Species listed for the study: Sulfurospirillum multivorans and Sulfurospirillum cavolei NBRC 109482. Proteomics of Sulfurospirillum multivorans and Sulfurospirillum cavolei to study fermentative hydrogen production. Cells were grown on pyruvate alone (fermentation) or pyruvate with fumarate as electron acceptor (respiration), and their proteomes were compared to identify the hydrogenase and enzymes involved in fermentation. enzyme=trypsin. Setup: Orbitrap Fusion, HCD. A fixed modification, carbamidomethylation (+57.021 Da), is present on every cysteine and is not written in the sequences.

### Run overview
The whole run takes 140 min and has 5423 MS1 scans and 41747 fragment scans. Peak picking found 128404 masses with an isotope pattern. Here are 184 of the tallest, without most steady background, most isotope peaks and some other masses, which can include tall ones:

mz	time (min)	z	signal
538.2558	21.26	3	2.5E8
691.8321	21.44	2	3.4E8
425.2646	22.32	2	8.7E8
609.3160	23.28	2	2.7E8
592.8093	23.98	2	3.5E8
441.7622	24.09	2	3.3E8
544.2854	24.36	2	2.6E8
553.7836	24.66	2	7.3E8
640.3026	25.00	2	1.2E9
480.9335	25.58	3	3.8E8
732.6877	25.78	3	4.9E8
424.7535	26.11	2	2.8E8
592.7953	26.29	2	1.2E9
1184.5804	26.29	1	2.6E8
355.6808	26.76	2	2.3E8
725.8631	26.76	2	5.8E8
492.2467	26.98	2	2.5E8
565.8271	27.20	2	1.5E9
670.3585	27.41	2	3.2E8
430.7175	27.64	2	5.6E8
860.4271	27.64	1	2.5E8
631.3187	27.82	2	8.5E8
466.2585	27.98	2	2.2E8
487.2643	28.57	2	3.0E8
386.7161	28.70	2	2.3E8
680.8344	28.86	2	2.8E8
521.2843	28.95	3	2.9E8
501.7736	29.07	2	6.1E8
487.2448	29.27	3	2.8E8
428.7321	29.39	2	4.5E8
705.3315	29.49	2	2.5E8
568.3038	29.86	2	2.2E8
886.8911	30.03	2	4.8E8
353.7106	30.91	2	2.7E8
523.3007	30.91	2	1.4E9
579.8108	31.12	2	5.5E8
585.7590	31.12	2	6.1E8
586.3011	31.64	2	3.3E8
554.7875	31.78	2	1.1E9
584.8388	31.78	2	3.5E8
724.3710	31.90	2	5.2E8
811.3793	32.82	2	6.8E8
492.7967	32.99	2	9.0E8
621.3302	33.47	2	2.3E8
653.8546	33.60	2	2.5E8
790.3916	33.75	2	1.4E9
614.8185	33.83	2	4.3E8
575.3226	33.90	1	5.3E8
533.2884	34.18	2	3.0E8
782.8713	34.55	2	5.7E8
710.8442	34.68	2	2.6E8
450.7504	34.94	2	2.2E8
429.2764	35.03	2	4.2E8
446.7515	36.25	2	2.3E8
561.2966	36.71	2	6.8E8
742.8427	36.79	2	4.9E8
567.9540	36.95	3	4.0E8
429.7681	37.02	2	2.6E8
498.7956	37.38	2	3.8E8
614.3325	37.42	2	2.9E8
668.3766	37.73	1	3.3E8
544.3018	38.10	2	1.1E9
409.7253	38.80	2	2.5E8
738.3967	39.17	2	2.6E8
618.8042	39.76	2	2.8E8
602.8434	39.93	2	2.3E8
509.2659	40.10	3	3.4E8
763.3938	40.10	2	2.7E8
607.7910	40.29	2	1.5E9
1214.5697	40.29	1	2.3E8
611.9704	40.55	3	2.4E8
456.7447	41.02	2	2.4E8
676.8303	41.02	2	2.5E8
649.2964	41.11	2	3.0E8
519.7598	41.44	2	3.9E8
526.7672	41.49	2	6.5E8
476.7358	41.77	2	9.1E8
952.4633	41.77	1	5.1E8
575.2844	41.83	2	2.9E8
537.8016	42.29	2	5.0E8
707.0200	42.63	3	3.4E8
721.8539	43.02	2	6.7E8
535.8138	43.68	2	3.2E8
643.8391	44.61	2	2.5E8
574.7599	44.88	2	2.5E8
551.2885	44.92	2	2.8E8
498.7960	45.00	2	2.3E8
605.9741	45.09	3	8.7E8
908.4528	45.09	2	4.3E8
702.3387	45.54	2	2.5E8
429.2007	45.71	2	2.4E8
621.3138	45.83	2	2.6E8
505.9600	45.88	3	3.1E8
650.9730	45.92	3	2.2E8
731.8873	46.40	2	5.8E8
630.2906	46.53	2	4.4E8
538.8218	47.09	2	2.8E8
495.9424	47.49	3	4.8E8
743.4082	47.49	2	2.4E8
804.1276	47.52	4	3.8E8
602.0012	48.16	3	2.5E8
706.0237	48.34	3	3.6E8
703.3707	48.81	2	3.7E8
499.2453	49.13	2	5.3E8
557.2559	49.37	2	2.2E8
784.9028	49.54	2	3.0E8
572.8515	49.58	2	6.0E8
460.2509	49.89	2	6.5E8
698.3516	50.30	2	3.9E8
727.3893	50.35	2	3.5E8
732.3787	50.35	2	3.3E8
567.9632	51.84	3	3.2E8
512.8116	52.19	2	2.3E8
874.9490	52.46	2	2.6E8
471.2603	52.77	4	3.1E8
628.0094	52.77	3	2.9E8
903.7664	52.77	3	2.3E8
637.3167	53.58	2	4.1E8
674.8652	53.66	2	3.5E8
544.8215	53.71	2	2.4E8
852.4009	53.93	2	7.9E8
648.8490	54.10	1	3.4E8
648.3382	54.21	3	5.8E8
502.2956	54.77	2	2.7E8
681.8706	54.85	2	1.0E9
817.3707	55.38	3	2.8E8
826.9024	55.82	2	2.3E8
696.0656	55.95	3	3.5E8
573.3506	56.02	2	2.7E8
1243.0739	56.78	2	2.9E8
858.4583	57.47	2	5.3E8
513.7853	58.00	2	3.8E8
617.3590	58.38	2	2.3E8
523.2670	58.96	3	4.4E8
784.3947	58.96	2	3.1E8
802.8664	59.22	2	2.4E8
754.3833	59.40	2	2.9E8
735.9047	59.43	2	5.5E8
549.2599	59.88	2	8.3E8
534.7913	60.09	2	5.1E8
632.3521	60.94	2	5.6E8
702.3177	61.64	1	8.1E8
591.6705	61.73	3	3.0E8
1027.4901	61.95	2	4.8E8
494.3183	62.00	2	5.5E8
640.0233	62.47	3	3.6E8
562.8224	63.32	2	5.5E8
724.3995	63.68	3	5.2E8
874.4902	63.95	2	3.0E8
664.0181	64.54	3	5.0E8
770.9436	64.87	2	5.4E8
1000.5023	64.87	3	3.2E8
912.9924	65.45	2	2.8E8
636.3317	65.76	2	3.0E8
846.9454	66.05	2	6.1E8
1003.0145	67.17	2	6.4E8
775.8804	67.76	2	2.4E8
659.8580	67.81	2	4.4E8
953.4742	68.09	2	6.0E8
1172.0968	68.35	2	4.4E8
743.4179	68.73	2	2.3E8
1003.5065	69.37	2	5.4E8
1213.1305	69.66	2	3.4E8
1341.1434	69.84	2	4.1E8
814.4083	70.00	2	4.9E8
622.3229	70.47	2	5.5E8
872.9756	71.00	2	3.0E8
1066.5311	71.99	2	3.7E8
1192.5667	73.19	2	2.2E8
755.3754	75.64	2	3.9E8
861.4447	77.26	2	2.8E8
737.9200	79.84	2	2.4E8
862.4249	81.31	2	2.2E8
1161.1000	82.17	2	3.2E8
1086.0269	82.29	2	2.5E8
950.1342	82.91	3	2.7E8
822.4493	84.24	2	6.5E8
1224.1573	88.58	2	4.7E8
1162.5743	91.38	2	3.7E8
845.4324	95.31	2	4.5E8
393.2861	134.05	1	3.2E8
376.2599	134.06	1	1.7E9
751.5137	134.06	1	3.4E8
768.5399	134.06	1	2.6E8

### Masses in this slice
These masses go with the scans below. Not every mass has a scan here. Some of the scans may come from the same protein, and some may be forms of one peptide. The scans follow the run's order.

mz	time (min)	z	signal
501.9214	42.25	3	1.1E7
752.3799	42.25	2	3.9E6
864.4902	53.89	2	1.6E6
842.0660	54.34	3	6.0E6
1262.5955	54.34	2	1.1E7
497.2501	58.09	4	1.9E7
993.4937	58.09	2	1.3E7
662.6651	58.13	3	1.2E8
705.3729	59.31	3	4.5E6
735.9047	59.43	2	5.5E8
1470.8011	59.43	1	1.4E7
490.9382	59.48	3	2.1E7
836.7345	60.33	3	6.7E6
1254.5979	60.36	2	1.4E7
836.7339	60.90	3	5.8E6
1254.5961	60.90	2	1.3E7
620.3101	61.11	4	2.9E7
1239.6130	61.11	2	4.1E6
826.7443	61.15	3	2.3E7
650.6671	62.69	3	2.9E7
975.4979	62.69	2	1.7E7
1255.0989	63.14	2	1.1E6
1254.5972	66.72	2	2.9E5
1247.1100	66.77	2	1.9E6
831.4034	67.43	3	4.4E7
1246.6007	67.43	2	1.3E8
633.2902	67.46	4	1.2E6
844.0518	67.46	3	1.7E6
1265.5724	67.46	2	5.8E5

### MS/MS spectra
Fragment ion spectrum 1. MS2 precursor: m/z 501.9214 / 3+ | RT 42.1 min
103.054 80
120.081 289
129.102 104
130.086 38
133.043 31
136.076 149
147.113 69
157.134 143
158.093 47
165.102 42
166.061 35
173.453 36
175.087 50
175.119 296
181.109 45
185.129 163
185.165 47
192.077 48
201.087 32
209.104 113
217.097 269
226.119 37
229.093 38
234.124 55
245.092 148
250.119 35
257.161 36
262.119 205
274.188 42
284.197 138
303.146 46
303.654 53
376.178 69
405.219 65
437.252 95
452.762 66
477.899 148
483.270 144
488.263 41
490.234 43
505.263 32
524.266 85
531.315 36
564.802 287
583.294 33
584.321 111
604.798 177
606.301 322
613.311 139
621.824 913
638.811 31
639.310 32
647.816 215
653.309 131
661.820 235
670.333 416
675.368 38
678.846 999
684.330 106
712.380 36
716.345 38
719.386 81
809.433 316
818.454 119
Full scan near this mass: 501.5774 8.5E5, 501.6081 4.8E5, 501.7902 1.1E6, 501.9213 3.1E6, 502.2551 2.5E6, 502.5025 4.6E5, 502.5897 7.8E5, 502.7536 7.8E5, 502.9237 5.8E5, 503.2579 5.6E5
Marked peaks: 175.119 (y1), 274.188 (y2), 437.252 (y3), 584.321 (y4), 712.380 (y5), 809.433 (y6), 405.219 (y6^2+), 483.270 (y7^2+), 564.802 (y8^2+), 621.824 (y9^2+), 678.846 (y10^2+), 262.119 (b2), 158.093 (y1-17), 257.161 (y2-17), 613.311 (y9-17^2+), 670.333 (y10-17^2+), 245.092 (b2-17), 234.124 (a2), 226.119 (internal PQ), 229.093 (internal NN), 120.081 (imm(F)), 136.076 (imm(Y))
Sequence: FNNYRPQFYVR [very strong]
Source protein: Elongation factor Tu (tuf, A0AA86DX87)

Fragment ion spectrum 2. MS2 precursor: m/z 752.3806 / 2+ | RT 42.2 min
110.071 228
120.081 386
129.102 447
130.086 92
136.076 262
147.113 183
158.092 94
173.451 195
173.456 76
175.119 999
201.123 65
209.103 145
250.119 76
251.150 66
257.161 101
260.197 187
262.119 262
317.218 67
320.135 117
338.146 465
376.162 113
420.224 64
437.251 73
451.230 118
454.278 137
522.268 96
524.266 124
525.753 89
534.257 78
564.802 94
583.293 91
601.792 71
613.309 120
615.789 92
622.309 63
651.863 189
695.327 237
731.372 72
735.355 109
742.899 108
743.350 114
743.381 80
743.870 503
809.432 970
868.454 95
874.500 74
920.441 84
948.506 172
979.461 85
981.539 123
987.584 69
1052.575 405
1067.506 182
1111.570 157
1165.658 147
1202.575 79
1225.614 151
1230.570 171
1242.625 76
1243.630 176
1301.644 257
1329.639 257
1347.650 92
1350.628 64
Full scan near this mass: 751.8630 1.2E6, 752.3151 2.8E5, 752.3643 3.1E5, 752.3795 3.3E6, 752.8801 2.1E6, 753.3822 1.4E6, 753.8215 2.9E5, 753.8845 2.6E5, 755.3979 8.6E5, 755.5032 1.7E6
The same neutral mass as scan 1, in a different charge state and at about the same time. The peaks in common include that scan's b2, y1, y3, y6 and y8^2+.
Marked peaks: 175.119 (y1), 437.251 (y3), 809.432 (y6), 564.802 (y8^2+), 262.119 (b2), 376.162 (b3), 695.327 (b5), 920.441 (b7), 1067.506 (b8), 534.257 (b8^2+), 1230.570 (b9), 615.789 (b9^2+), 1329.639 (b10), 158.092 (y1-17), 257.161 (y2-17), 420.224 (y3-17), 948.506 (y7-17), 1111.570 (y8-17), 1225.614 (y9-17), 613.309 (y9-17^2+), 1202.575 (a9), 1301.644 (a10), 743.381 (precursor-18^2+), 743.870 (precursor-17^2+), 120.081 (imm(F)), 136.076 (imm(Y))
Sequence: FNNYRPQFYVR [very strong]
Source protein: Elongation factor Tu (tuf, A0AA86DX87)

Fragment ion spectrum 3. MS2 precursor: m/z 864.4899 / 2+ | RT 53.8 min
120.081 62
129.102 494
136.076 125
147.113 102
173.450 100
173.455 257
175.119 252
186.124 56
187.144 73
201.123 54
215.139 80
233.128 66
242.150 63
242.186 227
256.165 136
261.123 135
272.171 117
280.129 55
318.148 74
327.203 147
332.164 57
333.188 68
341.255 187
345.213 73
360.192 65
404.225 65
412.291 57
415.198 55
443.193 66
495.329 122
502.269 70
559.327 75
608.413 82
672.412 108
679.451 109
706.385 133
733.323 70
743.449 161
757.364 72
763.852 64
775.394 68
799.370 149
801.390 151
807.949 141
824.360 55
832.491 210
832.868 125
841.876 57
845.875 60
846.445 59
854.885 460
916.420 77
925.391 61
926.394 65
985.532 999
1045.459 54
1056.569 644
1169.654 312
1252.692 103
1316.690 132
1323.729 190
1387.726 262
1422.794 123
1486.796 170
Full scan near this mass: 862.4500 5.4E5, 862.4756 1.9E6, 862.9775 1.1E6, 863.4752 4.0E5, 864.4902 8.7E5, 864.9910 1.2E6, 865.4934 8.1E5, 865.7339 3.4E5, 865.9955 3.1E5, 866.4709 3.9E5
Marked peaks: 175.119 (y1), 333.188 (y3), 775.394 (y7), 985.532 (y9), 1056.569 (y10), 1169.654 (y11), 1316.690 (y12), 1387.726 (y13), 1486.796 (y14), 807.949 (y15^2+), 242.186 (b2), 341.255 (b3), 412.291 (b4), 559.327 (b5), 672.412 (b6), 743.449 (b7), 1252.692 (y12-64), 1323.729 (y13-64), 1422.794 (y14-64), 495.329 (b5-64), 608.413 (b6-64), 679.451 (b7-64), 832.491 (precursor-64^2+), 318.148 (internal VAM(ox)), 332.164 (internal AM(ox)I)
Sequence: IKVAM(ox)IAPIALEEGTR [very strong]
Source protein: Elongation factor Tu (tuf, A0AA86DX87)

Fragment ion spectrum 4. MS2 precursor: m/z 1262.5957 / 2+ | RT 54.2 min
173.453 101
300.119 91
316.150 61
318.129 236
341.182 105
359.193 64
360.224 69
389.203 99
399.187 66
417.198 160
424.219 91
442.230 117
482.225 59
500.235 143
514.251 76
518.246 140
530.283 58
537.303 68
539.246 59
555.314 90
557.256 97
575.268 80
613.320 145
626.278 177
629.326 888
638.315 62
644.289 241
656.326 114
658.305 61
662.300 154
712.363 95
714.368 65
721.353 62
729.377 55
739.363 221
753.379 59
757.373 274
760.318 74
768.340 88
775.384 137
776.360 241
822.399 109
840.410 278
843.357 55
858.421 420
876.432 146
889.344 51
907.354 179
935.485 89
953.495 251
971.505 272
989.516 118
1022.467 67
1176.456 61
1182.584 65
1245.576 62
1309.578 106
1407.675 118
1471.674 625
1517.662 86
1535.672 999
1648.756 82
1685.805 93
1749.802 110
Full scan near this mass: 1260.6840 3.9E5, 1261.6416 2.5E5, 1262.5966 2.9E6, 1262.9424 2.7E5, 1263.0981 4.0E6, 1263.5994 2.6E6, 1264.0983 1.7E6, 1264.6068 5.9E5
Marked peaks: 360.224 (y3), 629.326 (y6), 776.360 (y7), 1022.467 (y9), 1309.578 (y12), 1535.672 (y14), 768.340 (y14^2+), 1648.756 (y15), 1749.802 (y16), 318.129 (b3), 417.198 (b4), 518.246 (b5), 575.268 (b6), 662.300 (b7), 775.384 (b8), 876.432 (b9), 989.516 (b10), 712.363 (y7-64), 1245.576 (y12-64), 1471.674 (y14-64), 1517.662 (y14-18), 1685.805 (y16-64), 300.119 (b3-18), 399.187 (b4-18), 500.235 (b5-18), 557.256 (b6-18), 644.289 (b7-18), 757.373 (b8-18), 858.421 (b9-18), 971.505 (b10-18), 389.203 (a4), 316.150 (internal TDV), 359.193 (internal TGSI)
Sequence: TTDVTGSITLPEGTEM(ox)VM(ox)PGDNVK [very strong]
Source protein: Elongation factor Tu (tuf, A0AA86DX87)

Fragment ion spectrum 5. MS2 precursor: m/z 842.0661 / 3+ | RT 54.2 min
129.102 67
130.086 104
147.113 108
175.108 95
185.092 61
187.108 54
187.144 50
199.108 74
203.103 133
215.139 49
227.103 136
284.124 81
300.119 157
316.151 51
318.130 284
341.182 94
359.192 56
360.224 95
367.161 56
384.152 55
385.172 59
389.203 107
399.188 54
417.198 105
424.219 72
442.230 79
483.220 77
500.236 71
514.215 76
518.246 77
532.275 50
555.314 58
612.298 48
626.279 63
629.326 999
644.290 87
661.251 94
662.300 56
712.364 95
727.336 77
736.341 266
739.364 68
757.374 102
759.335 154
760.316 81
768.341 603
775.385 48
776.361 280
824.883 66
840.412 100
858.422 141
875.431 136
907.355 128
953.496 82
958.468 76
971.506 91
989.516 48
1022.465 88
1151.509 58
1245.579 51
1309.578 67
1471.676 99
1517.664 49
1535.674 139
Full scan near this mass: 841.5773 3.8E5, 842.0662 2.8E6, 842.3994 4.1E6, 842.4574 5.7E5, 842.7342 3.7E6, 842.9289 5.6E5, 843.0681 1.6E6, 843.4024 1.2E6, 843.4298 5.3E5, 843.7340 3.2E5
Same neutral mass as scan 4, in a different charge state and at about the same time. The peaks in common include that scan's b10, y3, y6, y7, y9, y12, y14 and y14^2+.
Marked peaks: 147.113 (y1), 360.224 (y3), 532.275 (y5), 629.326 (y6), 776.361 (y7), 875.431 (y8), 1022.465 (y9), 1151.509 (y10), 1309.578 (y12), 1535.674 (y14), 768.341 (y14^2+), 824.883 (y15^2+), 203.103 (b2), 318.130 (b3), 417.198 (b4), 518.246 (b5), 662.300 (b7), 775.385 (b8), 989.516 (b10), 129.102 (y1-18), 130.086 (y1-17), 612.298 (y6-17), 712.364 (y7-64), 759.335 (y7-17), 958.468 (y9-64), 1245.579 (y12-64), 1471.676 (y14-64), 1517.664 (y14-18), 736.341 (y14-64^2+), 185.092 (b2-18), 300.119 (b3-18), 399.188 (b4-18), 500.236 (b5-18), 644.290 (b7-18), 757.374 (b8-18), 858.422 (b9-18), 971.506 (b10-18), 175.108 (a2), 389.203 (a4), 187.144 (internal IT-28), 199.108 (internal PE-28), 215.139 (internal IT), 227.103 (internal PE), 284.124 (internal PEG), 316.151 (internal TDV), 359.192 (internal TGSI), 384.152 (internal PGDN), 385.172 (internal PEGT), 483.220 (internal PGDNV), 514.215 (internal PEGTE), 661.251 (internal PEGTEM(ox))
Sequence: TTDVTGSITLPEGTEM(ox)VM(ox)PGDNVK [very strong]
Source protein: Elongation factor Tu (tuf, A0AA86DX87)

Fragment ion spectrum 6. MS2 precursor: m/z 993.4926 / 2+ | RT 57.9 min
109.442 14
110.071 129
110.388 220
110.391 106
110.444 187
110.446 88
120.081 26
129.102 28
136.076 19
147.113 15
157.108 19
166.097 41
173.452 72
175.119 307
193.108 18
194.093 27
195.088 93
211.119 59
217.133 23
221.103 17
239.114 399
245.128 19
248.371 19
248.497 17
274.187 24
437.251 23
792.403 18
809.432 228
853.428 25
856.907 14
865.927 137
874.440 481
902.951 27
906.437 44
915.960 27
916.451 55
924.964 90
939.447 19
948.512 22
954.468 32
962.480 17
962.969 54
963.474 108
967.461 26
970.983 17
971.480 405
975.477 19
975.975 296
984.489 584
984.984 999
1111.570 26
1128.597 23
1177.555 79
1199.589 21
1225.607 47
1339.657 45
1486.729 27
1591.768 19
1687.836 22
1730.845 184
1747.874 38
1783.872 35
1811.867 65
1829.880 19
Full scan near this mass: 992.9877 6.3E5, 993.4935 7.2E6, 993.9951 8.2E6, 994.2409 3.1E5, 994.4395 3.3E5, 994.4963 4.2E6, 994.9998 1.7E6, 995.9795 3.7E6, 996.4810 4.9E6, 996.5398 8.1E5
Compared with scan 2, this peptide measures about 482.22 Da heavier. The peaks in common include scan 2's y1, y3 and y6. Shifted by that mass, divided by the ion's charge: that scan's b5 to 1177.555 (b9 here), b9^2+ to 856.907 (b13^2+ here), b10 to 1811.867 (b14 here).
Marked peaks: 175.119 (y1), 274.187 (y2), 437.251 (y3), 809.432 (y6), 1128.597 (y8), 1747.874 (y13), 874.440 (y13^2+), 924.964 (y14^2+), 239.114 (b2), 1177.555 (b9), 856.907 (b13^2+), 1811.867 (b14), 906.437 (b14^2+), 157.108 (y1-18), 792.403 (y6-17), 948.512 (y7-17), 1111.570 (y8-17), 1225.607 (y9-17), 1339.657 (y10-17), 1486.729 (y11-17), 1730.845 (y13-17), 865.927 (y13-17^2+), 915.960 (y14-18^2+), 916.451 (y14-17^2+), 221.103 (b2-18), 211.119 (a2), 1783.872 (a14), 984.489 (precursor-18^2+), 984.984 (precursor-17^2+), 217.133 (internal PF-28), 245.128 (internal PF), 110.071 (imm(H)), 120.081 (imm(F)), 136.076 (imm(Y))
Sequence: HTPFFNNYRPQFYVR [very strong]
Source protein: Elongation factor Tu (tuf, A0AA86DX87)

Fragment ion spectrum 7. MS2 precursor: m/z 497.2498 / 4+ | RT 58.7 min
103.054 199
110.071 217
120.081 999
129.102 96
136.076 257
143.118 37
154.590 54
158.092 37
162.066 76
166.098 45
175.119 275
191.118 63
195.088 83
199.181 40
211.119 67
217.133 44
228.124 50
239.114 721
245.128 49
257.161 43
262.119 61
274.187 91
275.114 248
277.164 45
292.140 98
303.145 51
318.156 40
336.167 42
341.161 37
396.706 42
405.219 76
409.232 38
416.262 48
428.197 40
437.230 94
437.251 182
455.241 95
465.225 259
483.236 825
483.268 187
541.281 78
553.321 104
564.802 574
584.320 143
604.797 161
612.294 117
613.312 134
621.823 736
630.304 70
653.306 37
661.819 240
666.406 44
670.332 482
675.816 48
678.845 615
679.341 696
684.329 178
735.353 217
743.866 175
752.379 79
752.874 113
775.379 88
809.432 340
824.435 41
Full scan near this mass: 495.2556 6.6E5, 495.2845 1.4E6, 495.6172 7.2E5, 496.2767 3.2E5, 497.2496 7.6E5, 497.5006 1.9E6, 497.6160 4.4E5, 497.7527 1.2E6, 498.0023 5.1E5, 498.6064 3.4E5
Same neutral mass as scan 6, in a different charge state. Recurring here: that scan's b2, y1, y2, y3 and y6.
Marked peaks: 175.119 (y1), 274.187 (y2), 437.251 (y3), 584.320 (y4), 809.432 (y6), 405.219 (y6^2+), 483.268 (y7^2+), 564.802 (y8^2+), 621.823 (y9^2+), 678.845 (y10^2+), 752.379 (y11^2+), 239.114 (b2), 336.167 (b3), 483.236 (b4), 630.304 (b5), 775.379 (b12^2+), 158.092 (y1-17), 257.161 (y2-17), 396.706 (y6-17^2+), 613.312 (y9-17^2+), 670.332 (y10-17^2+), 743.866 (y11-17^2+), 318.156 (b3-18), 465.225 (b4-18), 612.294 (b5-18), 211.119 (a2), 455.241 (a4), 217.133 (internal PF-28), 245.128 (internal PF), 262.119 (internal FN), 110.071 (imm(H)), 120.081 (imm(F)), 136.076 (imm(Y)), 679.341 (y10^2+ M+1), 752.874 (y11^2+ M+1)
Sequence: HTPFFNNYRPQFYVR [very strong]
Source protein: Elongation factor Tu (tuf, A0AA86DX87)

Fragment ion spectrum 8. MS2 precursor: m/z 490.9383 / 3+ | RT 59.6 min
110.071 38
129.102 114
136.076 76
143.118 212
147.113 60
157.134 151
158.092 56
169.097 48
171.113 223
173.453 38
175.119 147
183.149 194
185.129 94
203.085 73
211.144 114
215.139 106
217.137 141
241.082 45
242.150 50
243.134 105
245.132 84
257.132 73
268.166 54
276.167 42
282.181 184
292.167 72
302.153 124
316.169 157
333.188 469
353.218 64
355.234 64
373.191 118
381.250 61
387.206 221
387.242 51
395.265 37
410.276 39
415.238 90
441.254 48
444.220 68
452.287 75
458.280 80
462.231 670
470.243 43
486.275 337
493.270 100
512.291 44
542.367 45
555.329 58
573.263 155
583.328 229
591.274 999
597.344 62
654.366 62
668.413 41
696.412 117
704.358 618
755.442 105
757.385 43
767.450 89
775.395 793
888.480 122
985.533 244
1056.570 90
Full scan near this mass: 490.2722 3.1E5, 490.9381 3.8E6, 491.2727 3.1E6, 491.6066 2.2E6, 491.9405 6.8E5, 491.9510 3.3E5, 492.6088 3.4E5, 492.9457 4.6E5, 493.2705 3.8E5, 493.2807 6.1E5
Relative to scan 3, this peptide measures about 257.17 Da lighter. Shared peaks include scan 3's y1, y3, y7, y9 and y10. Moved by the same mass: that scan's b5 to 302.153 (b3 here), b6 to 415.238 (b4 here), b7 to 486.275 (b5 here).
Marked peaks: 175.119 (y1), 276.167 (y2), 333.188 (y3), 462.231 (y4), 591.274 (y5), 704.358 (y6), 775.395 (y7), 888.480 (y8), 985.533 (y9), 493.270 (y9^2+), 1056.570 (y10), 171.113 (b2), 302.153 (b3), 415.238 (b4), 486.275 (b5), 583.328 (b6), 696.412 (b7), 767.450 (b8), 158.092 (y1-17), 444.220 (y4-18), 573.263 (y5-18), 757.385 (y7-18), 143.118 (a2), 387.242 (a4), 458.280 (a5), 555.329 (a6), 668.413 (a7), 157.134 (internal IA-28), 169.097 (internal AP), 183.149 (internal PI-28), 185.129 (internal IA), 203.085 (internal AM), 211.144 (internal PI), 215.139 (internal LE-28), 217.137 (internal MI-28), 243.134 (internal LE), 245.132 (internal MI), 282.181 (internal IAP), 316.169 (internal AMI), 353.218 (internal APIA), 387.206 (internal AMIA), 395.265 (internal IAPI)
Sequence: VAMIAPIALEEGTR [very strong]
Source protein: Elongation factor Tu (tuf, A0AA86DX87)

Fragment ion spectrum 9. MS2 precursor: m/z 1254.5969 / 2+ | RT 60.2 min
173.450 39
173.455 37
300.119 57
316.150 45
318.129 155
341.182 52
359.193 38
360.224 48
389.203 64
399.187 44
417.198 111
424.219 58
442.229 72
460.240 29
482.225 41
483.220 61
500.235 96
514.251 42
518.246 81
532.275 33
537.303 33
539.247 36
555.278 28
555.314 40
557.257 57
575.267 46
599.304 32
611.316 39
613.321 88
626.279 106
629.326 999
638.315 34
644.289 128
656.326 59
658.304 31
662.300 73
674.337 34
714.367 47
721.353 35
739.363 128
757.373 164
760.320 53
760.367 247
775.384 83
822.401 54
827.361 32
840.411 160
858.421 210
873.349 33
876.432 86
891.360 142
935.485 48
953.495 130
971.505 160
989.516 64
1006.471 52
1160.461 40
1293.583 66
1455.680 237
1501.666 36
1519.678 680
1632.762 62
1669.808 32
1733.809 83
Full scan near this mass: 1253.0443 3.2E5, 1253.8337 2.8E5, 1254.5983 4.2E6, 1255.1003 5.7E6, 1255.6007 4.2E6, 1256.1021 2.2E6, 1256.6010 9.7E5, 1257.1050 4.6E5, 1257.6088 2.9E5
Against scan 5, the neutral mass is about 16.00 Da lighter. The peaks in common include scan 5's b4, b5, b7, b8, b10, y3, y5 and y6. Moved by the same mass: scan 5's y7 to 760.367, y9 to 1006.471, y12 to 1293.583, y14 to 1519.678.
Marked peaks: 360.224 (y3), 532.275 (y5), 629.326 (y6), 760.367 (y7), 1006.471 (y9), 1293.583 (y12), 1519.678 (y14), 1632.762 (y15), 1733.809 (y16), 318.129 (b3), 417.198 (b4), 518.246 (b5), 575.267 (b6), 662.300 (b7), 775.384 (b8), 876.432 (b9), 989.516 (b10), 611.316 (y6-18), 1455.680 (y14-64), 1501.666 (y14-18), 1669.808 (y16-64), 300.119 (b3-18), 399.187 (b4-18), 500.235 (b5-18), 557.257 (b6-18), 644.289 (b7-18), 757.373 (b8-18), 858.421 (b9-18), 971.505 (b10-18), 389.203 (a4), 316.150 (internal TDV), 359.193 (internal TGSI), 483.220 (internal PGDNV)
Sequence: TTDVTGSITLPEGTEM(ox)VMPGDNVK [very strong]
Source protein: Elongation factor Tu (tuf, A0AA86DX87)

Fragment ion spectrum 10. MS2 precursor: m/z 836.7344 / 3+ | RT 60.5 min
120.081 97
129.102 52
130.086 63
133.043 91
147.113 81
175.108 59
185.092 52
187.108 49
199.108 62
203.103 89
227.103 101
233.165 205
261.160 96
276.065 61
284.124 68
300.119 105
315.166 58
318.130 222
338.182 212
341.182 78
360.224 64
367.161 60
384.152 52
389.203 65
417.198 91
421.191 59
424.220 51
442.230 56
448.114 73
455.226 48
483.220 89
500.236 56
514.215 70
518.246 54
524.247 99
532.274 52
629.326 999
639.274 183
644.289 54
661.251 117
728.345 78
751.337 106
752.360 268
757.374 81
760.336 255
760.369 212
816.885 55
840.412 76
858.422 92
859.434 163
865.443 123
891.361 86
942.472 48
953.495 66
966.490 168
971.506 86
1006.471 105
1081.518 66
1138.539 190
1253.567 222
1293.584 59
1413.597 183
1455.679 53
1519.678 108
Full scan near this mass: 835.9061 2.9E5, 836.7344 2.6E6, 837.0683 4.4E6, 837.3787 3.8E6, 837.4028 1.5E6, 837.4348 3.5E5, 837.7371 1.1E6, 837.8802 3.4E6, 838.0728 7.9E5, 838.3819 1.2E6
Same neutral mass as scan 9, at another charge and at about the same time. The peaks in common include that scan's b5, y3, y5, y6, y7, y9, y12 and y14.
Marked peaks: 147.113 (y1), 360.224 (y3), 532.274 (y5), 629.326 (y6), 315.166 (y6^2+), 760.369 (y7), 859.434 (y8), 1006.471 (y9), 1293.584 (y12), 1519.678 (y14), 760.336 (y14^2+), 816.885 (y15^2+), 203.103 (b2), 318.130 (b3), 417.198 (b4), 518.246 (b5), 129.102 (y1-18), 130.086 (y1-17), 942.472 (y9-64), 1455.679 (y14-64), 728.345 (y14-64^2+), 751.337 (y14-18^2+), 185.092 (b2-18), 300.119 (b3-18), 500.236 (b5-18), 644.289 (b7-18), 757.374 (b8-18), 858.422 (b9-18), 971.506 (b10-18), 175.108 (a2), 389.203 (a4), 199.108 (internal PE-28), 227.103 (internal PE), 284.124 (internal PEG), 384.152 (internal PGDN), 483.220 (internal PGDNV), 514.215 (internal PEGTE), 661.251 (internal PEGTEM(ox))
Sequence: TTDVTGSITLPEGTEM(ox)VMPGDNVK [very strong]
Source protein: Elongation factor Tu (tuf, A0AA86DX87)
Another precursor seems to contribute: LFCDGDTIIDADYR (2+), giving 261.160 (b2), 338.182 (y2), 421.191 (b3), 524.247 (y4), 639.274 (y5), 752.360 (y6), 865.443 (y7), 966.490 (y8), 1081.518 (y9), 1138.539 (y10), 1253.567 (y11), 1413.597 (y12)

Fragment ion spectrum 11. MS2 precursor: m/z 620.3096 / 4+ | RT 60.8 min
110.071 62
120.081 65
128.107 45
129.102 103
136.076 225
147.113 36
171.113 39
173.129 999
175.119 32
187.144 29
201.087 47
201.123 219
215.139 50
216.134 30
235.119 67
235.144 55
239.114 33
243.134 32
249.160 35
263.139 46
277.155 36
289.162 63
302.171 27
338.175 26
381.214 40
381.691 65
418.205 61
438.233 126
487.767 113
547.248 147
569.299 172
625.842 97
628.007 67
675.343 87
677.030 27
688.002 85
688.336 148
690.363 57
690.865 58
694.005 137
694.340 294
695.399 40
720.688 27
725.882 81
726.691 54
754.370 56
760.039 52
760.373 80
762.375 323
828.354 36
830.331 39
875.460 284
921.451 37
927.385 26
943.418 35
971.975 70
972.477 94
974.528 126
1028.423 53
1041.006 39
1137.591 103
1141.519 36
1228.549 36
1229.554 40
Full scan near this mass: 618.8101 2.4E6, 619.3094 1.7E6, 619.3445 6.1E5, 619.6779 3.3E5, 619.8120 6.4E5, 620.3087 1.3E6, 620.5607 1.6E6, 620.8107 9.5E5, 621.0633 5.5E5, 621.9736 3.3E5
Marked peaks: 175.119 (y1), 289.162 (y3), 418.205 (y4), 547.248 (y5), 675.343 (y6), 338.175 (y6^2+), 762.375 (y7), 381.691 (y7^2+), 875.460 (y8), 438.233 (y8^2+), 974.528 (y9), 487.767 (y9^2+), 1137.591 (y10), 569.299 (y10^2+), 625.842 (y11^2+), 690.363 (y12^2+), 725.882 (y13^2+), 921.451 (y16^2+), 971.975 (y17^2+), 694.005 (y18^3+), 760.039 (y20^3+), 201.123 (b2), 302.171 (b3), 1228.549 (b11), 381.214 (b4-18), 173.129 (a2), 187.144 (internal IT-28), 201.087 (internal EA), 215.139 (internal IT), 216.134 (internal SK), 235.119 (internal PH), 235.144 (internal YV-28), 239.114 (internal HT), 243.134 (internal EI), 249.160 (internal IY-28), 263.139 (internal YV), 277.155 (internal IY), 110.071 (imm(H)), 120.081 (imm(F)), 136.076 (imm(Y)), 690.865 (y12^2+ M+1), 694.340 (y18^3+ M+1), 760.373 (y20^3+ M+1), 972.477 (y17^2+ M+1), 1229.554 (b11 M+1)
Sequence: SITPHTDFEAEIYVLSKEEGGR [very strong]
Source protein: Elongation factor Tu (tuf, A0AA86DX87)

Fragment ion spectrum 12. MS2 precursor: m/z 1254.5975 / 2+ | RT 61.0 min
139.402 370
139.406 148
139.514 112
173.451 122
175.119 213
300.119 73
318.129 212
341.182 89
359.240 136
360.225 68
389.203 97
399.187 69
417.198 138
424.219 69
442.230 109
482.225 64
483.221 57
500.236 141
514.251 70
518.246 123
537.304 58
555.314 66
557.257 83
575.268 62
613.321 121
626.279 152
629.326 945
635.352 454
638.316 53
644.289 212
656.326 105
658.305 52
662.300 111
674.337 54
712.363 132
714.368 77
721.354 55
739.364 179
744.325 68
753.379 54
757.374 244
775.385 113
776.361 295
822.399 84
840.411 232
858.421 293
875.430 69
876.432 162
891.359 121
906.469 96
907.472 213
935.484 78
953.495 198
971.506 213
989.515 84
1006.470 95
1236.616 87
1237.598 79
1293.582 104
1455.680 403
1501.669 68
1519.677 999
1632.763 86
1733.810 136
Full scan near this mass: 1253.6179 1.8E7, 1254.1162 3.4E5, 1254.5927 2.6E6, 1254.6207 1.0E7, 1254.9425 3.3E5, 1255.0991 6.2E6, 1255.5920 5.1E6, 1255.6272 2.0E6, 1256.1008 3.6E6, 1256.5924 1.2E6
The same neutral mass as scan 10, at another charge. A modification may sit on another residue here, which would move the fragments between the two sites. Recurring here: scan 10's b3, b4, b5, y3, y6, y9, y12 and y14.
Marked peaks: 360.225 (y3), 629.326 (y6), 776.361 (y7), 875.430 (y8), 1006.470 (y9), 1293.582 (y12), 1519.677 (y14), 1632.763 (y15), 1733.810 (y16), 318.129 (b3), 417.198 (b4), 518.246 (b5), 575.268 (b6), 662.300 (b7), 775.385 (b8), 876.432 (b9), 989.515 (b10), 712.363 (y7-64), 1455.680 (y14-64), 1501.669 (y14-18), 300.119 (b3-18), 399.187 (b4-18), 500.236 (b5-18), 557.257 (b6-18), 644.289 (b7-18), 757.374 (b8-18), 858.421 (b9-18), 971.506 (b10-18), 389.203 (a4), 483.221 (internal PGDNV)
Sequence: TTDVTGSITLPEGTEMVM(ox)PGDNVK [very strong]
Source protein: Elongation factor Tu (tuf, A0AA86DX87)

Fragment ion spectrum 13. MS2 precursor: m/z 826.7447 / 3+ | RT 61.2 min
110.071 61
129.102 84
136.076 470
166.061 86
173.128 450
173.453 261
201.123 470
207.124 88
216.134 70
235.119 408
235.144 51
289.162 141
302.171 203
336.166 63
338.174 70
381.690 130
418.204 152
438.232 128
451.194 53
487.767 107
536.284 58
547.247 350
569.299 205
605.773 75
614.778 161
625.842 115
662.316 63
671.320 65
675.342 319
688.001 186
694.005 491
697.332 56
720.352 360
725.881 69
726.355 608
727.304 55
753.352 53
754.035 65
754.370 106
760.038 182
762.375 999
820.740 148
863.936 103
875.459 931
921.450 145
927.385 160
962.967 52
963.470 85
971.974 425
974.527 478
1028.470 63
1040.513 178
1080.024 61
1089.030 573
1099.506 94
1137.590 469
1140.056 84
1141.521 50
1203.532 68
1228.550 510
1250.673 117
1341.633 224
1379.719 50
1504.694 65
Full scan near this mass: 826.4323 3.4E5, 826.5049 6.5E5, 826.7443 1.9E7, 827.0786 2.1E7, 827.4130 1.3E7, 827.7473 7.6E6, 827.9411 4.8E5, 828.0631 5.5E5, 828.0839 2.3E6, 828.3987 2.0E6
The same neutral mass as scan 11, in a different charge state and at about the same time. Recurring here: scan 11's y9^2+, y10, y10^2+, y11^2+, y13^2+, y16^2+, y17^2+ and y20^3+.
Marked peaks: 289.162 (y3), 418.204 (y4), 547.247 (y5), 675.342 (y6), 338.174 (y6^2+), 762.375 (y7), 381.690 (y7^2+), 875.459 (y8), 438.232 (y8^2+), 974.527 (y9), 487.767 (y9^2+), 1137.590 (y10), 569.299 (y10^2+), 1250.673 (y11), 625.842 (y11^2+), 1379.719 (y12), 725.881 (y13^2+), 863.936 (y15^2+), 921.450 (y16^2+), 971.974 (y17^2+), 1089.030 (y19^2+), 726.355 (y19^3+), 760.038 (y20^3+), 201.123 (b2), 302.171 (b3), 536.284 (b5), 1028.470 (b9), 1099.506 (b10), 1228.550 (b11), 614.778 (b11^2+), 1341.633 (b12), 671.320 (b12^2+), 1504.694 (b13), 962.967 (y17-18^2+), 1080.024 (y19-18^2+), 605.773 (b11-18^2+), 662.316 (b12-18^2+), 173.128 (a2), 820.740 (precursor-18^3+), 207.124 (internal PH-28), 216.134 (internal SK), 235.119 (internal PH), 336.166 (internal TPH), 451.194 (internal PHTD), 727.304 (internal PHTDFE), 110.071 (imm(H)), 136.076 (imm(Y)), 963.470 (y17-18^2+ M+1)
Sequence: SITPHTDFEAEIYVLSKEEGGR [very strong]
Source protein: Elongation factor Tu (tuf, A0AA86DX87)

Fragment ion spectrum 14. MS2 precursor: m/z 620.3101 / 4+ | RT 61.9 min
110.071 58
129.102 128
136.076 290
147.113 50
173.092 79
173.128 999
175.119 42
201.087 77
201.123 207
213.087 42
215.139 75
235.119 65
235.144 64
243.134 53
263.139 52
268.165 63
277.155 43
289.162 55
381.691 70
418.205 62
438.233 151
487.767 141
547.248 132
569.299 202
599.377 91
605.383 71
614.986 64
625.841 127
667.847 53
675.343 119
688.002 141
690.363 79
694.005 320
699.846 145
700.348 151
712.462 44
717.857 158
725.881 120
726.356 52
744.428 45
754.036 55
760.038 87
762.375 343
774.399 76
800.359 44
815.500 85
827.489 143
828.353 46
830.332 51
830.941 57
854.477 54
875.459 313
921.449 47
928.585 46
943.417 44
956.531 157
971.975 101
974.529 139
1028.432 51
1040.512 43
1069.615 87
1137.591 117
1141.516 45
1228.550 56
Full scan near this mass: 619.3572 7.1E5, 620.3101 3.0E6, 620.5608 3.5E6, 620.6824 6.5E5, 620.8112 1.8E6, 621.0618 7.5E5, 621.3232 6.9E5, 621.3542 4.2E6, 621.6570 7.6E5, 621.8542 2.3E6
The same neutral mass as scan 13, in a different charge state. Shared peaks include scan 13's y10, y10^2+, y11^2+, y13^2+, y16^2+, y17^2+, y19^3+ and y20^3+.
Marked peaks: 175.119 (y1), 289.162 (y3), 418.205 (y4), 547.248 (y5), 675.343 (y6), 762.375 (y7), 381.691 (y7^2+), 875.459 (y8), 438.233 (y8^2+), 974.529 (y9), 487.767 (y9^2+), 1137.591 (y10), 569.299 (y10^2+), 625.841 (y11^2+), 690.363 (y12^2+), 725.881 (y13^2+), 921.449 (y16^2+), 971.975 (y17^2+), 1040.512 (y18^2+), 694.005 (y18^3+), 726.356 (y19^3+), 760.038 (y20^3+), 201.123 (b2), 1228.550 (b11), 173.128 (a2), 173.092 (internal EA-28), 201.087 (internal EA), 215.139 (internal IT), 235.119 (internal PH), 235.144 (internal YV-28), 243.134 (internal EI), 263.139 (internal YV), 277.155 (internal IY), 110.071 (imm(H)), 136.076 (imm(Y))
Sequence: SITPHTDFEAEIYVLSKEEGGR [very strong]
Source protein: Elongation factor Tu (tuf, A0AA86DX87)

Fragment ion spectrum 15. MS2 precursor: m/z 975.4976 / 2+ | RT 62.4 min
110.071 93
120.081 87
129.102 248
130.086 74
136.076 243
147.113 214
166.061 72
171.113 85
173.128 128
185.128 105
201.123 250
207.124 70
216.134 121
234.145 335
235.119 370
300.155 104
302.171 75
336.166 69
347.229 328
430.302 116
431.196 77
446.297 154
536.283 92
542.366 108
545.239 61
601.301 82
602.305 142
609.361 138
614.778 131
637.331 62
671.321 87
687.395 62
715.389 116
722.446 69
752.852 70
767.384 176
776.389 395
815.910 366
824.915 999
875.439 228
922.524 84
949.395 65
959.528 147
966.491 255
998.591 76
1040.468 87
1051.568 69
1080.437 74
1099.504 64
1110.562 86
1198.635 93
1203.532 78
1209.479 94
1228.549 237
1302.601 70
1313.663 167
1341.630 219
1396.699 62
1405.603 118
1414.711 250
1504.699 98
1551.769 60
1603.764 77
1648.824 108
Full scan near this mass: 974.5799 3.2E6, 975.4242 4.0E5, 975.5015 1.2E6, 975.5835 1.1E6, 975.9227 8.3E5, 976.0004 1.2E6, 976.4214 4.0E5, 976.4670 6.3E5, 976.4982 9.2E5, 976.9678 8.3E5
Against scan 11, the neutral mass is about 528.23 Da lighter. The peaks in common include scan 11's b2, b3 and b11. Moved by the same mass: scan 11's y6 to 147.113 (y1 here), y7 to 234.145 (y2 here), y8 to 347.229 (y3 here), y9 to 446.297 (y4 here), y10 to 609.361 (y5 here).
Marked peaks: 147.113 (y1), 234.145 (y2), 347.229 (y3), 446.297 (y4), 609.361 (y5), 722.446 (y6), 922.524 (y8), 1051.568 (y9), 1198.635 (y10), 1313.663 (y11), 1414.711 (y12), 1551.769 (y13), 776.389 (y13^2+), 1648.824 (y14), 824.915 (y14^2+), 875.439 (y15^2+), 201.123 (b2), 302.171 (b3), 536.283 (b5), 637.331 (b6), 1099.504 (b10), 1228.549 (b11), 614.778 (b11^2+), 1341.630 (b12), 671.321 (b12^2+), 1504.699 (b13), 752.852 (b13^2+), 1603.764 (b14), 129.102 (y1-18), 130.086 (y1-17), 216.134 (y2-18), 1396.699 (y12-18), 767.384 (y13-18^2+), 815.910 (y14-18^2+), 173.128 (a2), 966.491 (precursor-18^2+), 207.124 (internal PH-28), 235.119 (internal PH), 336.166 (internal TPH), 110.071 (imm(H)), 120.081 (imm(F)), 136.076 (imm(Y))
Sequence: SITPHTDFEAEIYVLSK [very strong]
Source protein: Elongation factor Tu (tuf, A0AA86DX87)

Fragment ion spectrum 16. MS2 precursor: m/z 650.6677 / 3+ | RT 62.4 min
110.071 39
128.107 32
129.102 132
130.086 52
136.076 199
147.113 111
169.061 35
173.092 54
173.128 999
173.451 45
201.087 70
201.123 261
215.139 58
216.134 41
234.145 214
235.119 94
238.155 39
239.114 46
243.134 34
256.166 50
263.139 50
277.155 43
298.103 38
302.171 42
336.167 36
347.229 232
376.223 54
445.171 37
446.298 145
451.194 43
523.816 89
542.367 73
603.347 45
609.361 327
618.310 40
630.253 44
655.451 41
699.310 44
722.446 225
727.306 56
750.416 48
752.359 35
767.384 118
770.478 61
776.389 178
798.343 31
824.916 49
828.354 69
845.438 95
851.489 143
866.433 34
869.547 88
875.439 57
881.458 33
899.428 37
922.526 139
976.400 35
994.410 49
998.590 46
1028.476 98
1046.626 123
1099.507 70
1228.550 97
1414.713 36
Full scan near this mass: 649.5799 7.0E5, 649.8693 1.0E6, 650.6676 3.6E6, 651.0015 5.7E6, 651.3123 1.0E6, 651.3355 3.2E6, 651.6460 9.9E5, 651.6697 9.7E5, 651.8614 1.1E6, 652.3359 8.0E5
The same neutral mass as scan 15, at another charge and at about the same time. The peaks in common include that scan's y4, y5, y6, y8, y12, y13^2+, y14^2+ and y15^2+.
Marked peaks: 147.113 (y1), 234.145 (y2), 347.229 (y3), 446.298 (y4), 609.361 (y5), 722.446 (y6), 851.489 (y7), 922.526 (y8), 1414.713 (y12), 776.389 (y13^2+), 824.916 (y14^2+), 875.439 (y15^2+), 201.123 (b2), 302.171 (b3), 752.359 (b7), 899.428 (b8), 1028.476 (b9), 1099.507 (b10), 1228.550 (b11), 129.102 (y1-18), 130.086 (y1-17), 216.134 (y2-18), 215.139 (y4-17^2+), 767.384 (y13-18^2+), 866.433 (y15-18^2+), 173.128 (a2), 173.092 (internal EA-28), 201.087 (internal EA), 235.119 (internal PH), 239.114 (internal HT), 243.134 (internal EI), 263.139 (internal YV), 277.155 (internal IY), 336.167 (internal TPH), 376.223 (internal IYV), 451.194 (internal PHTD), 727.306 (internal PHTDFE), 110.071 (imm(H)), 136.076 (imm(Y))
Sequence: SITPHTDFEAEIYVLSK [very strong]
Source protein: Elongation factor Tu (tuf, A0AA86DX87)

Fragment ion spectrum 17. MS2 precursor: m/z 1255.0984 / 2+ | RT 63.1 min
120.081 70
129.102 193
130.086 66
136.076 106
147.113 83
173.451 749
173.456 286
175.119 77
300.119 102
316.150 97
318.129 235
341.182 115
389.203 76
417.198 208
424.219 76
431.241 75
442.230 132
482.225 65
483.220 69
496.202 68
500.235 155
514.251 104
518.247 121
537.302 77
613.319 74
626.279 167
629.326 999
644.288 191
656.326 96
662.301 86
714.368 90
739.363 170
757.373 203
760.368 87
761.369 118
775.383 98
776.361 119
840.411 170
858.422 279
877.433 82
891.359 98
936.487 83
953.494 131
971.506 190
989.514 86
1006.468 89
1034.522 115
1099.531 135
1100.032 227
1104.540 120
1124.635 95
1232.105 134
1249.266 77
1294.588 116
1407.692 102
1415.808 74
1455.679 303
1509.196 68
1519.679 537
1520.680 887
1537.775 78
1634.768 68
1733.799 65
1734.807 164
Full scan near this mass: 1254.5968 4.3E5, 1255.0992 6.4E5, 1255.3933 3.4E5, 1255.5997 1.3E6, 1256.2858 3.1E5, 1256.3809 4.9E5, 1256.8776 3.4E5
Marked peaks: 147.113 (y1), 629.326 (y6), 776.361 (y7), 1006.468 (y9), 1519.679 (y14), 1733.799 (y16), 318.129 (b3), 417.198 (b4), 518.247 (b5), 662.301 (b7), 775.383 (b8), 989.514 (b10), 129.102 (y1-18), 130.086 (y1-17), 1455.679 (y14-64), 300.119 (b3-18), 500.235 (b5-18), 644.288 (b7-18), 757.373 (b8-18), 858.422 (b9-18), 971.506 (b10-18), 389.203 (a4), 316.150 (internal TDV), 483.220 (internal PGDNV), 1520.680 (y14 M+1), 1734.807 (y16 M+1)
Sequence: TTDVTGSITLPEGTEMVM(ox)PGDNVK with an M+1 precursor [weak]; else TTDVTGSITLPEGTEM(ox)VMPGDNVK with an M+1 precursor [weak]
The fragments leave the site open.
Source protein: Elongation factor Tu (tuf, A0AA86DX87)

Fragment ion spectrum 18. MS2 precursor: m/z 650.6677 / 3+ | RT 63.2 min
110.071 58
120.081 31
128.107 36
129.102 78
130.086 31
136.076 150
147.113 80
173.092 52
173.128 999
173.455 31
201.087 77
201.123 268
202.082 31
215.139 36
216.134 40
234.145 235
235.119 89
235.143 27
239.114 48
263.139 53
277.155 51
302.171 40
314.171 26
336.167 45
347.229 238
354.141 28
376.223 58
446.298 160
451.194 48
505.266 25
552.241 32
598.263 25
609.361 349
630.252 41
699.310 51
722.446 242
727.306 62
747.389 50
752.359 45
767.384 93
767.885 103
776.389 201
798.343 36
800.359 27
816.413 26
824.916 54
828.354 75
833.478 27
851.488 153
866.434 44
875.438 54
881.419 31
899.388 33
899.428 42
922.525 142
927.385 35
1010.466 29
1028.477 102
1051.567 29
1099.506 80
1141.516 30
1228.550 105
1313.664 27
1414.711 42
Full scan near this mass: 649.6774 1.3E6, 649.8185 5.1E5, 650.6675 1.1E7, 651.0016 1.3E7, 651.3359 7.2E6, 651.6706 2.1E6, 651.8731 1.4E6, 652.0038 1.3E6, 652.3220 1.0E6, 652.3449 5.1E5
Same precursor as scan 16. Recurring here: that scan's y5, y6, y7, y8, y12, y13^2+, y14^2+ and y15^2+.
Marked peaks: 147.113 (y1), 234.145 (y2), 347.229 (y3), 446.298 (y4), 609.361 (y5), 722.446 (y6), 851.488 (y7), 922.525 (y8), 1051.567 (y9), 1313.664 (y11), 1414.711 (y12), 776.389 (y13^2+), 824.916 (y14^2+), 875.438 (y15^2+), 201.123 (b2), 302.171 (b3), 752.359 (b7), 899.428 (b8), 1028.477 (b9), 1099.506 (b10), 1228.550 (b11), 129.102 (y1-18), 130.086 (y1-17), 216.134 (y2-18), 215.139 (y4-17^2+), 833.478 (y7-18), 767.384 (y13-18^2+), 866.434 (y15-18^2+), 881.419 (b8-18), 1010.466 (b9-18), 173.128 (a2), 173.092 (internal EA-28), 201.087 (internal EA), 235.119 (internal PH), 235.143 (internal YV-28), 239.114 (internal HT), 263.139 (internal YV), 277.155 (internal IY), 314.171 (internal AEI), 336.167 (internal TPH), 354.141 (internal HTD), 376.223 (internal IYV), 451.194 (internal PHTD), 505.266 (internal EIYV), 598.263 (internal PHTDF), 727.306 (internal PHTDFE), 110.071 (imm(H)), 120.081 (imm(F)), 136.076 (imm(Y)), 767.885 (y13-18^2+ M+1)
Sequence: SITPHTDFEAEIYVLSK [very strong]
Source protein: Elongation factor Tu (tuf, A0AA86DX87)

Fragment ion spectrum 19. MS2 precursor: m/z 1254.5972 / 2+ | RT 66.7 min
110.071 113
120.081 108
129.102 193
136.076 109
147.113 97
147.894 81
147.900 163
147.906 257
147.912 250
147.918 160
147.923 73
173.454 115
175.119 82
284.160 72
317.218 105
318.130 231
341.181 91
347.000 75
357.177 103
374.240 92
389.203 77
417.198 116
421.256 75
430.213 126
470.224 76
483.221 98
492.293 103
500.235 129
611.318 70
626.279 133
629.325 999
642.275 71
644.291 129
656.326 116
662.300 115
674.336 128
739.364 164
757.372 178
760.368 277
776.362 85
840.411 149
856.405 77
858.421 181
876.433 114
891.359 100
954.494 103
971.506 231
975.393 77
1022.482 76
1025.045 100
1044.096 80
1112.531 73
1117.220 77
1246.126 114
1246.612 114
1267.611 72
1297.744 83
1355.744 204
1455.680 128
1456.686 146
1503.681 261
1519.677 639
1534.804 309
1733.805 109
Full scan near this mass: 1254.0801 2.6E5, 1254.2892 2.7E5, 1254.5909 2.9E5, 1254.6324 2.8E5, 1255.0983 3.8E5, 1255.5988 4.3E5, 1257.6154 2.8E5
Same precursor as scan 9, but 7 min later. Shared peaks include that scan's b3, b4, b7, b9, y6, y7, y14 and y16.
Marked peaks: 147.113 (y1), 629.325 (y6), 760.368 (y7), 1519.677 (y14), 1733.805 (y16), 318.130 (b3), 417.198 (b4), 662.300 (b7), 876.433 (b9), 129.102 (y1-18), 611.318 (y6-18), 1455.680 (y14-64), 500.235 (b5-18), 644.291 (b7-18), 757.372 (b8-18), 858.421 (b9-18), 971.506 (b10-18), 389.203 (a4), 483.221 (internal PGDNV), 1456.686 (y14-64 M+1)
Sequence: TTDVTGSITLPEGTEM(ox)VMPGDNVK [moderate]; else TTDVTGSITLPEGTEMVM(ox)PGDNVK [very weak]
The fragments leave the site open.
Source protein: Elongation factor Tu (tuf, A0AA86DX87)
Another precursor seems to contribute: AIVHAGMGNGNPFPLTQDALADAVK (2+), giving 317.218 (y3), 421.256 (b4), 492.293 (b5), 1022.482 (b11)

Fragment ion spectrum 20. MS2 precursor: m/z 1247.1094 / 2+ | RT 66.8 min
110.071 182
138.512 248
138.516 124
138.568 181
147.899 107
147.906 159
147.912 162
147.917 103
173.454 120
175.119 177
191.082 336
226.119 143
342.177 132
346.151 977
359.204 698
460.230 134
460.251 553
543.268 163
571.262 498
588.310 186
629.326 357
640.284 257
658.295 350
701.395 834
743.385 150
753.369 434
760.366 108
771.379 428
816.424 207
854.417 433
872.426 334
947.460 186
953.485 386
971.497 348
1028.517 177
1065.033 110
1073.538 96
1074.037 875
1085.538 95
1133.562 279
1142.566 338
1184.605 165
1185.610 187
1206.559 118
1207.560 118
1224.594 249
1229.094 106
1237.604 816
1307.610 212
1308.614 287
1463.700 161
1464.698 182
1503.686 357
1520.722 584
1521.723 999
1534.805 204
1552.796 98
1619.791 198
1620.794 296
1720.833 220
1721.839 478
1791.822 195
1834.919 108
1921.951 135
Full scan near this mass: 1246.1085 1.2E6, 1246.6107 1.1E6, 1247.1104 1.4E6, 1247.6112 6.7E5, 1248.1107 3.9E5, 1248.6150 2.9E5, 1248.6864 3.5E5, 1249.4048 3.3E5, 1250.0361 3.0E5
Marked peaks: 629.326 (y6), 760.366 (y7), 1503.686 (y14), 971.497 (b10-18), 1237.604 (precursor-18^2+)
Sequence: TTDVTGSITLPEGTEMVMPGDNVK with an M+1 precursor [weak]
Source protein: Elongation factor Tu (tuf, A0AA86DX87), if the peptide is right

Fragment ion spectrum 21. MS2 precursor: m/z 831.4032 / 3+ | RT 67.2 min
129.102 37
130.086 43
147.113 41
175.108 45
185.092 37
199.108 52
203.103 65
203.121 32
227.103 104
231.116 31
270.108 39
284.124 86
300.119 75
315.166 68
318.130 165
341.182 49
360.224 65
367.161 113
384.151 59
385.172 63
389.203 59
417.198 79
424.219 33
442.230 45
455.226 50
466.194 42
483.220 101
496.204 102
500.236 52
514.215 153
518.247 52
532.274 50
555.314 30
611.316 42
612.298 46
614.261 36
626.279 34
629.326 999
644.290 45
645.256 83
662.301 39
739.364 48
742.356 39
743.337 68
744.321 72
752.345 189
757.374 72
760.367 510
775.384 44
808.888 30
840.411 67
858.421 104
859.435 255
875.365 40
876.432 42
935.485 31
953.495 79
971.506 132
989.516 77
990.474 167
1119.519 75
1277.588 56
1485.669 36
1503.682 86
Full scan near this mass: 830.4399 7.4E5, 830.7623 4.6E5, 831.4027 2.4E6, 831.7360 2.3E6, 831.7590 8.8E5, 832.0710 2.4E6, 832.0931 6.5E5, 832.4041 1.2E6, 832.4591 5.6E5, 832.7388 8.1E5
Compared with scan 9, this peptide measures about 15.99 Da lighter. Recurring here: scan 9's b7, b8, b9, b10, y3, y5, y6 and y7. Shifted by that mass: that scan's y9 to 990.474, y12 to 1277.588, y14 to 1503.682.
Marked peaks: 147.113 (y1), 360.224 (y3), 532.274 (y5), 629.326 (y6), 315.166 (y6^2+), 760.367 (y7), 859.435 (y8), 990.474 (y9), 1119.519 (y10), 1277.588 (y12), 1503.682 (y14), 752.345 (y14^2+), 808.888 (y15^2+), 203.103 (b2), 318.130 (b3), 417.198 (b4), 518.247 (b5), 662.301 (b7), 775.384 (b8), 876.432 (b9), 989.516 (b10), 129.102 (y1-18), 130.086 (y1-17), 611.316 (y6-18), 612.298 (y6-17), 742.356 (y7-18), 743.337 (y7-17), 1485.669 (y14-18), 185.092 (b2-18), 300.119 (b3-18), 500.236 (b5-18), 644.290 (b7-18), 757.374 (b8-18), 858.421 (b9-18), 971.506 (b10-18), 175.108 (a2), 389.203 (a4), 199.108 (internal PE-28), 203.121 (internal MV-28), 227.103 (internal PE), 231.116 (internal MV), 270.108 (internal PGD), 284.124 (internal PEG), 384.151 (internal PGDN), 385.172 (internal PEGT), 483.220 (internal PGDNV), 514.215 (internal PEGTE), 645.256 (internal PEGTEM)
Sequence: TTDVTGSITLPEGTEMVMPGDNVK [very strong]
Source protein: Elongation factor Tu (tuf, A0AA86DX87)

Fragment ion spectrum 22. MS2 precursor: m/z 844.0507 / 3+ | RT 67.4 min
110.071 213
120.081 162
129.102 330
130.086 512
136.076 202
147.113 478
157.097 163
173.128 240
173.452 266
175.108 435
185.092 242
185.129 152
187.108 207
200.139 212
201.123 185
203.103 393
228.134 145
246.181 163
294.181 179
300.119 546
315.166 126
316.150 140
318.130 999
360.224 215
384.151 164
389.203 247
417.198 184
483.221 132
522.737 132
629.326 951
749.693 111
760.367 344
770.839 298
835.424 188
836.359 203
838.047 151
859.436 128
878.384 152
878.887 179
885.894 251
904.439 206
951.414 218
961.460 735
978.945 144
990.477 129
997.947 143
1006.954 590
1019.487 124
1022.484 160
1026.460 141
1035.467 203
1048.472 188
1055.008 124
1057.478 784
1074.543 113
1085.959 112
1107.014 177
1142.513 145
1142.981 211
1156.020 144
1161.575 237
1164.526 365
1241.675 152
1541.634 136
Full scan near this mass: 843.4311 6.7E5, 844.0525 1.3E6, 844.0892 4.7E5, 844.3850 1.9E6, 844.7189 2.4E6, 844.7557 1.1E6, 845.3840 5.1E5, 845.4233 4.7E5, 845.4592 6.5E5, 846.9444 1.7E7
Compared with scan 21, the neutral mass is about 37.94 Da heavier. Shared peaks include that scan's b4, y1, y3, y6, y6^2+, y7, y8 and y9. Shifted by that mass: scan 21's y14 to 1541.634.
Marked peaks: 147.113 (y1), 246.181 (y2), 360.224 (y3), 629.326 (y6), 315.166 (y6^2+), 760.367 (y7), 859.436 (y8), 990.477 (y9), 1541.634 (y14), 878.384 (y16^2+), 1006.954 (y19^2+), 1057.478 (y20^2+), 1107.014 (y21^2+), 1164.526 (y22^2+), 203.103 (b2), 318.130 (b3), 417.198 (b4), 129.102 (y1-18), 130.086 (y1-17), 997.947 (y19-18^2+), 1048.472 (y20-18^2+), 1156.020 (y22-17^2+), 185.092 (b2-18), 300.119 (b3-18), 175.108 (a2), 389.203 (a4), 838.047 (precursor-18^3+), 173.128 (internal VT-28), 201.123 (internal VT), 316.150 (internal TDV), 384.151 (internal PGDN), 483.221 (internal PGDNV), 878.887 (y16^2+ M+1)
Sequence: TTDVTGSITLPEGTEMVMPGDNVK and a calcium ion in place of two protons (+37.947 Da), position not fixed by the fragments [strong]
Source protein: Elongation factor Tu (tuf, A0AA86DX87)

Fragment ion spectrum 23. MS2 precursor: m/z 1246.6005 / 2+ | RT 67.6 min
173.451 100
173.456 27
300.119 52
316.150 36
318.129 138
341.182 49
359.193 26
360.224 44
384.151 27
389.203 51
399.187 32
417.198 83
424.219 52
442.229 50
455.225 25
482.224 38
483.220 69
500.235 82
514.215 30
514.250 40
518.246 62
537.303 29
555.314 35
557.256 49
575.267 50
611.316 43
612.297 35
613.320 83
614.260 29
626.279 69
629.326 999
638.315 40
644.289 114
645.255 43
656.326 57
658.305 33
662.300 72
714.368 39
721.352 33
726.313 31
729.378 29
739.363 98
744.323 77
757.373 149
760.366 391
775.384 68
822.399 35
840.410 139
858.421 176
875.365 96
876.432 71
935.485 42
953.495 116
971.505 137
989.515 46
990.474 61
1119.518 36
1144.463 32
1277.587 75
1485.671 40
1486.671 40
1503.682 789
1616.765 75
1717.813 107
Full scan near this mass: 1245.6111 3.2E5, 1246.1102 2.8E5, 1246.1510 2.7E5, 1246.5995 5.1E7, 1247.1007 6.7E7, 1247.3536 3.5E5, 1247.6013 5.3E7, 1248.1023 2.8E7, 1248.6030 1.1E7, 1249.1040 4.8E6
The same neutral mass as scan 21, in a different charge state and at about the same time. Recurring here: that scan's b10, y3, y6, y7, y9, y10, y12 and y14.
Marked peaks: 360.224 (y3), 629.326 (y6), 760.366 (y7), 990.474 (y9), 1119.518 (y10), 1277.587 (y12), 1503.682 (y14), 1616.765 (y15), 1717.813 (y16), 318.129 (b3), 417.198 (b4), 518.246 (b5), 575.267 (b6), 662.300 (b7), 775.384 (b8), 876.432 (b9), 989.515 (b10), 611.316 (y6-18), 612.297 (y6-17), 1485.671 (y14-18), 300.119 (b3-18), 399.187 (b4-18), 500.235 (b5-18), 557.256 (b6-18), 644.289 (b7-18), 757.373 (b8-18), 858.421 (b9-18), 971.505 (b10-18), 389.203 (a4), 316.150 (internal TDV), 359.193 (internal TGSI), 384.151 (internal PGDN), 483.220 (internal PGDNV), 514.215 (internal PEGTE), 645.255 (internal PEGTEM), 1486.671 (y14-18 M+1)
Sequence: TTDVTGSITLPEGTEMVMPGDNVK [very strong]
Source protein: Elongation factor Tu (tuf, A0AA86DX87)

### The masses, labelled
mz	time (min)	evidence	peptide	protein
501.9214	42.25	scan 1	FNNYRPQFYVR	tuf
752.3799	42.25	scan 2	FNNYRPQFYVR	tuf
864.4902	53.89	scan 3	IKVAM(ox)IAPIALEEGTR	tuf
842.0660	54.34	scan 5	TTDVTGSITLPEGTEM(ox)VM(ox)PGDNVK	tuf
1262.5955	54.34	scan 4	TTDVTGSITLPEGTEM(ox)VM(ox)PGDNVK	tuf
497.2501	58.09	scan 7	HTPFFNNYRPQFYVR	tuf
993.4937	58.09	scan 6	HTPFFNNYRPQFYVR	tuf
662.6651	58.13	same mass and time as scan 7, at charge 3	HTPFFNNYRPQFYVR	tuf
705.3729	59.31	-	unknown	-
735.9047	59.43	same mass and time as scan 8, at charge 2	VAMIAPIALEEGTR	tuf
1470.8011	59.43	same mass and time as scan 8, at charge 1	VAMIAPIALEEGTR	tuf
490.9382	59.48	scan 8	VAMIAPIALEEGTR	tuf
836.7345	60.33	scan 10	TTDVTGSITLPEGTEM(ox)VMPGDNVK	tuf
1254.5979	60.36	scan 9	TTDVTGSITLPEGTEM(ox)VMPGDNVK	tuf
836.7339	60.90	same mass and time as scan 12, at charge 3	TTDVTGSITLPEGTEMVM(ox)PGDNVK	tuf
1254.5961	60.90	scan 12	TTDVTGSITLPEGTEMVM(ox)PGDNVK	tuf
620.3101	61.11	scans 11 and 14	SITPHTDFEAEIYVLSKEEGGR	tuf
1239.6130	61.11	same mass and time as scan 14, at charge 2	SITPHTDFEAEIYVLSKEEGGR	tuf
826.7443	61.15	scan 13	SITPHTDFEAEIYVLSKEEGGR	tuf
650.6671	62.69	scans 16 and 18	SITPHTDFEAEIYVLSK	tuf
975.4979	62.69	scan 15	SITPHTDFEAEIYVLSK	tuf
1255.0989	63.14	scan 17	TTDVTGSITLPEGTEMVM(ox)PGDNVK with an M+1 precursor (site uncertain)	tuf
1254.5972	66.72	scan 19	TTDVTGSITLPEGTEM(ox)VMPGDNVK (site uncertain)	tuf
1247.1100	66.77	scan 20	TTDVTGSITLPEGTEMVMPGDNVK with an M+1 precursor (uncertain)	tuf, if the peptide is right
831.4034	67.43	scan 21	TTDVTGSITLPEGTEMVMPGDNVK	tuf
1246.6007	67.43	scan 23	TTDVTGSITLPEGTEMVMPGDNVK	tuf
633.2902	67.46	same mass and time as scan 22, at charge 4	TTDVTGSITLPEGTEMVMPGDNVK plus a calcium ion in place of two protons (+37.947 Da), site not determined	tuf
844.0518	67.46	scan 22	TTDVTGSITLPEGTEMVMPGDNVK and a calcium ion in place of two protons (+37.947 Da), position not fixed by the fragments	tuf
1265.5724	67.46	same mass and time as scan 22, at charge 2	TTDVTGSITLPEGTEMVMPGDNVK + a calcium ion in place of two protons (+37.947 Da) (site open)	tuf

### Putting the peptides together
- Scans 1, 2, 3, 4, 5, 6, 7, 8, 9, 10, 11, 12, 13, 14, 15, 16, 17, 18, 19, 21, 22 and 23: 7 peptides of Elongation factor Tu (tuf, A0AA86DX87). These scans cover residues 303-379 of its 399 residues. Scan 20 may belong here too.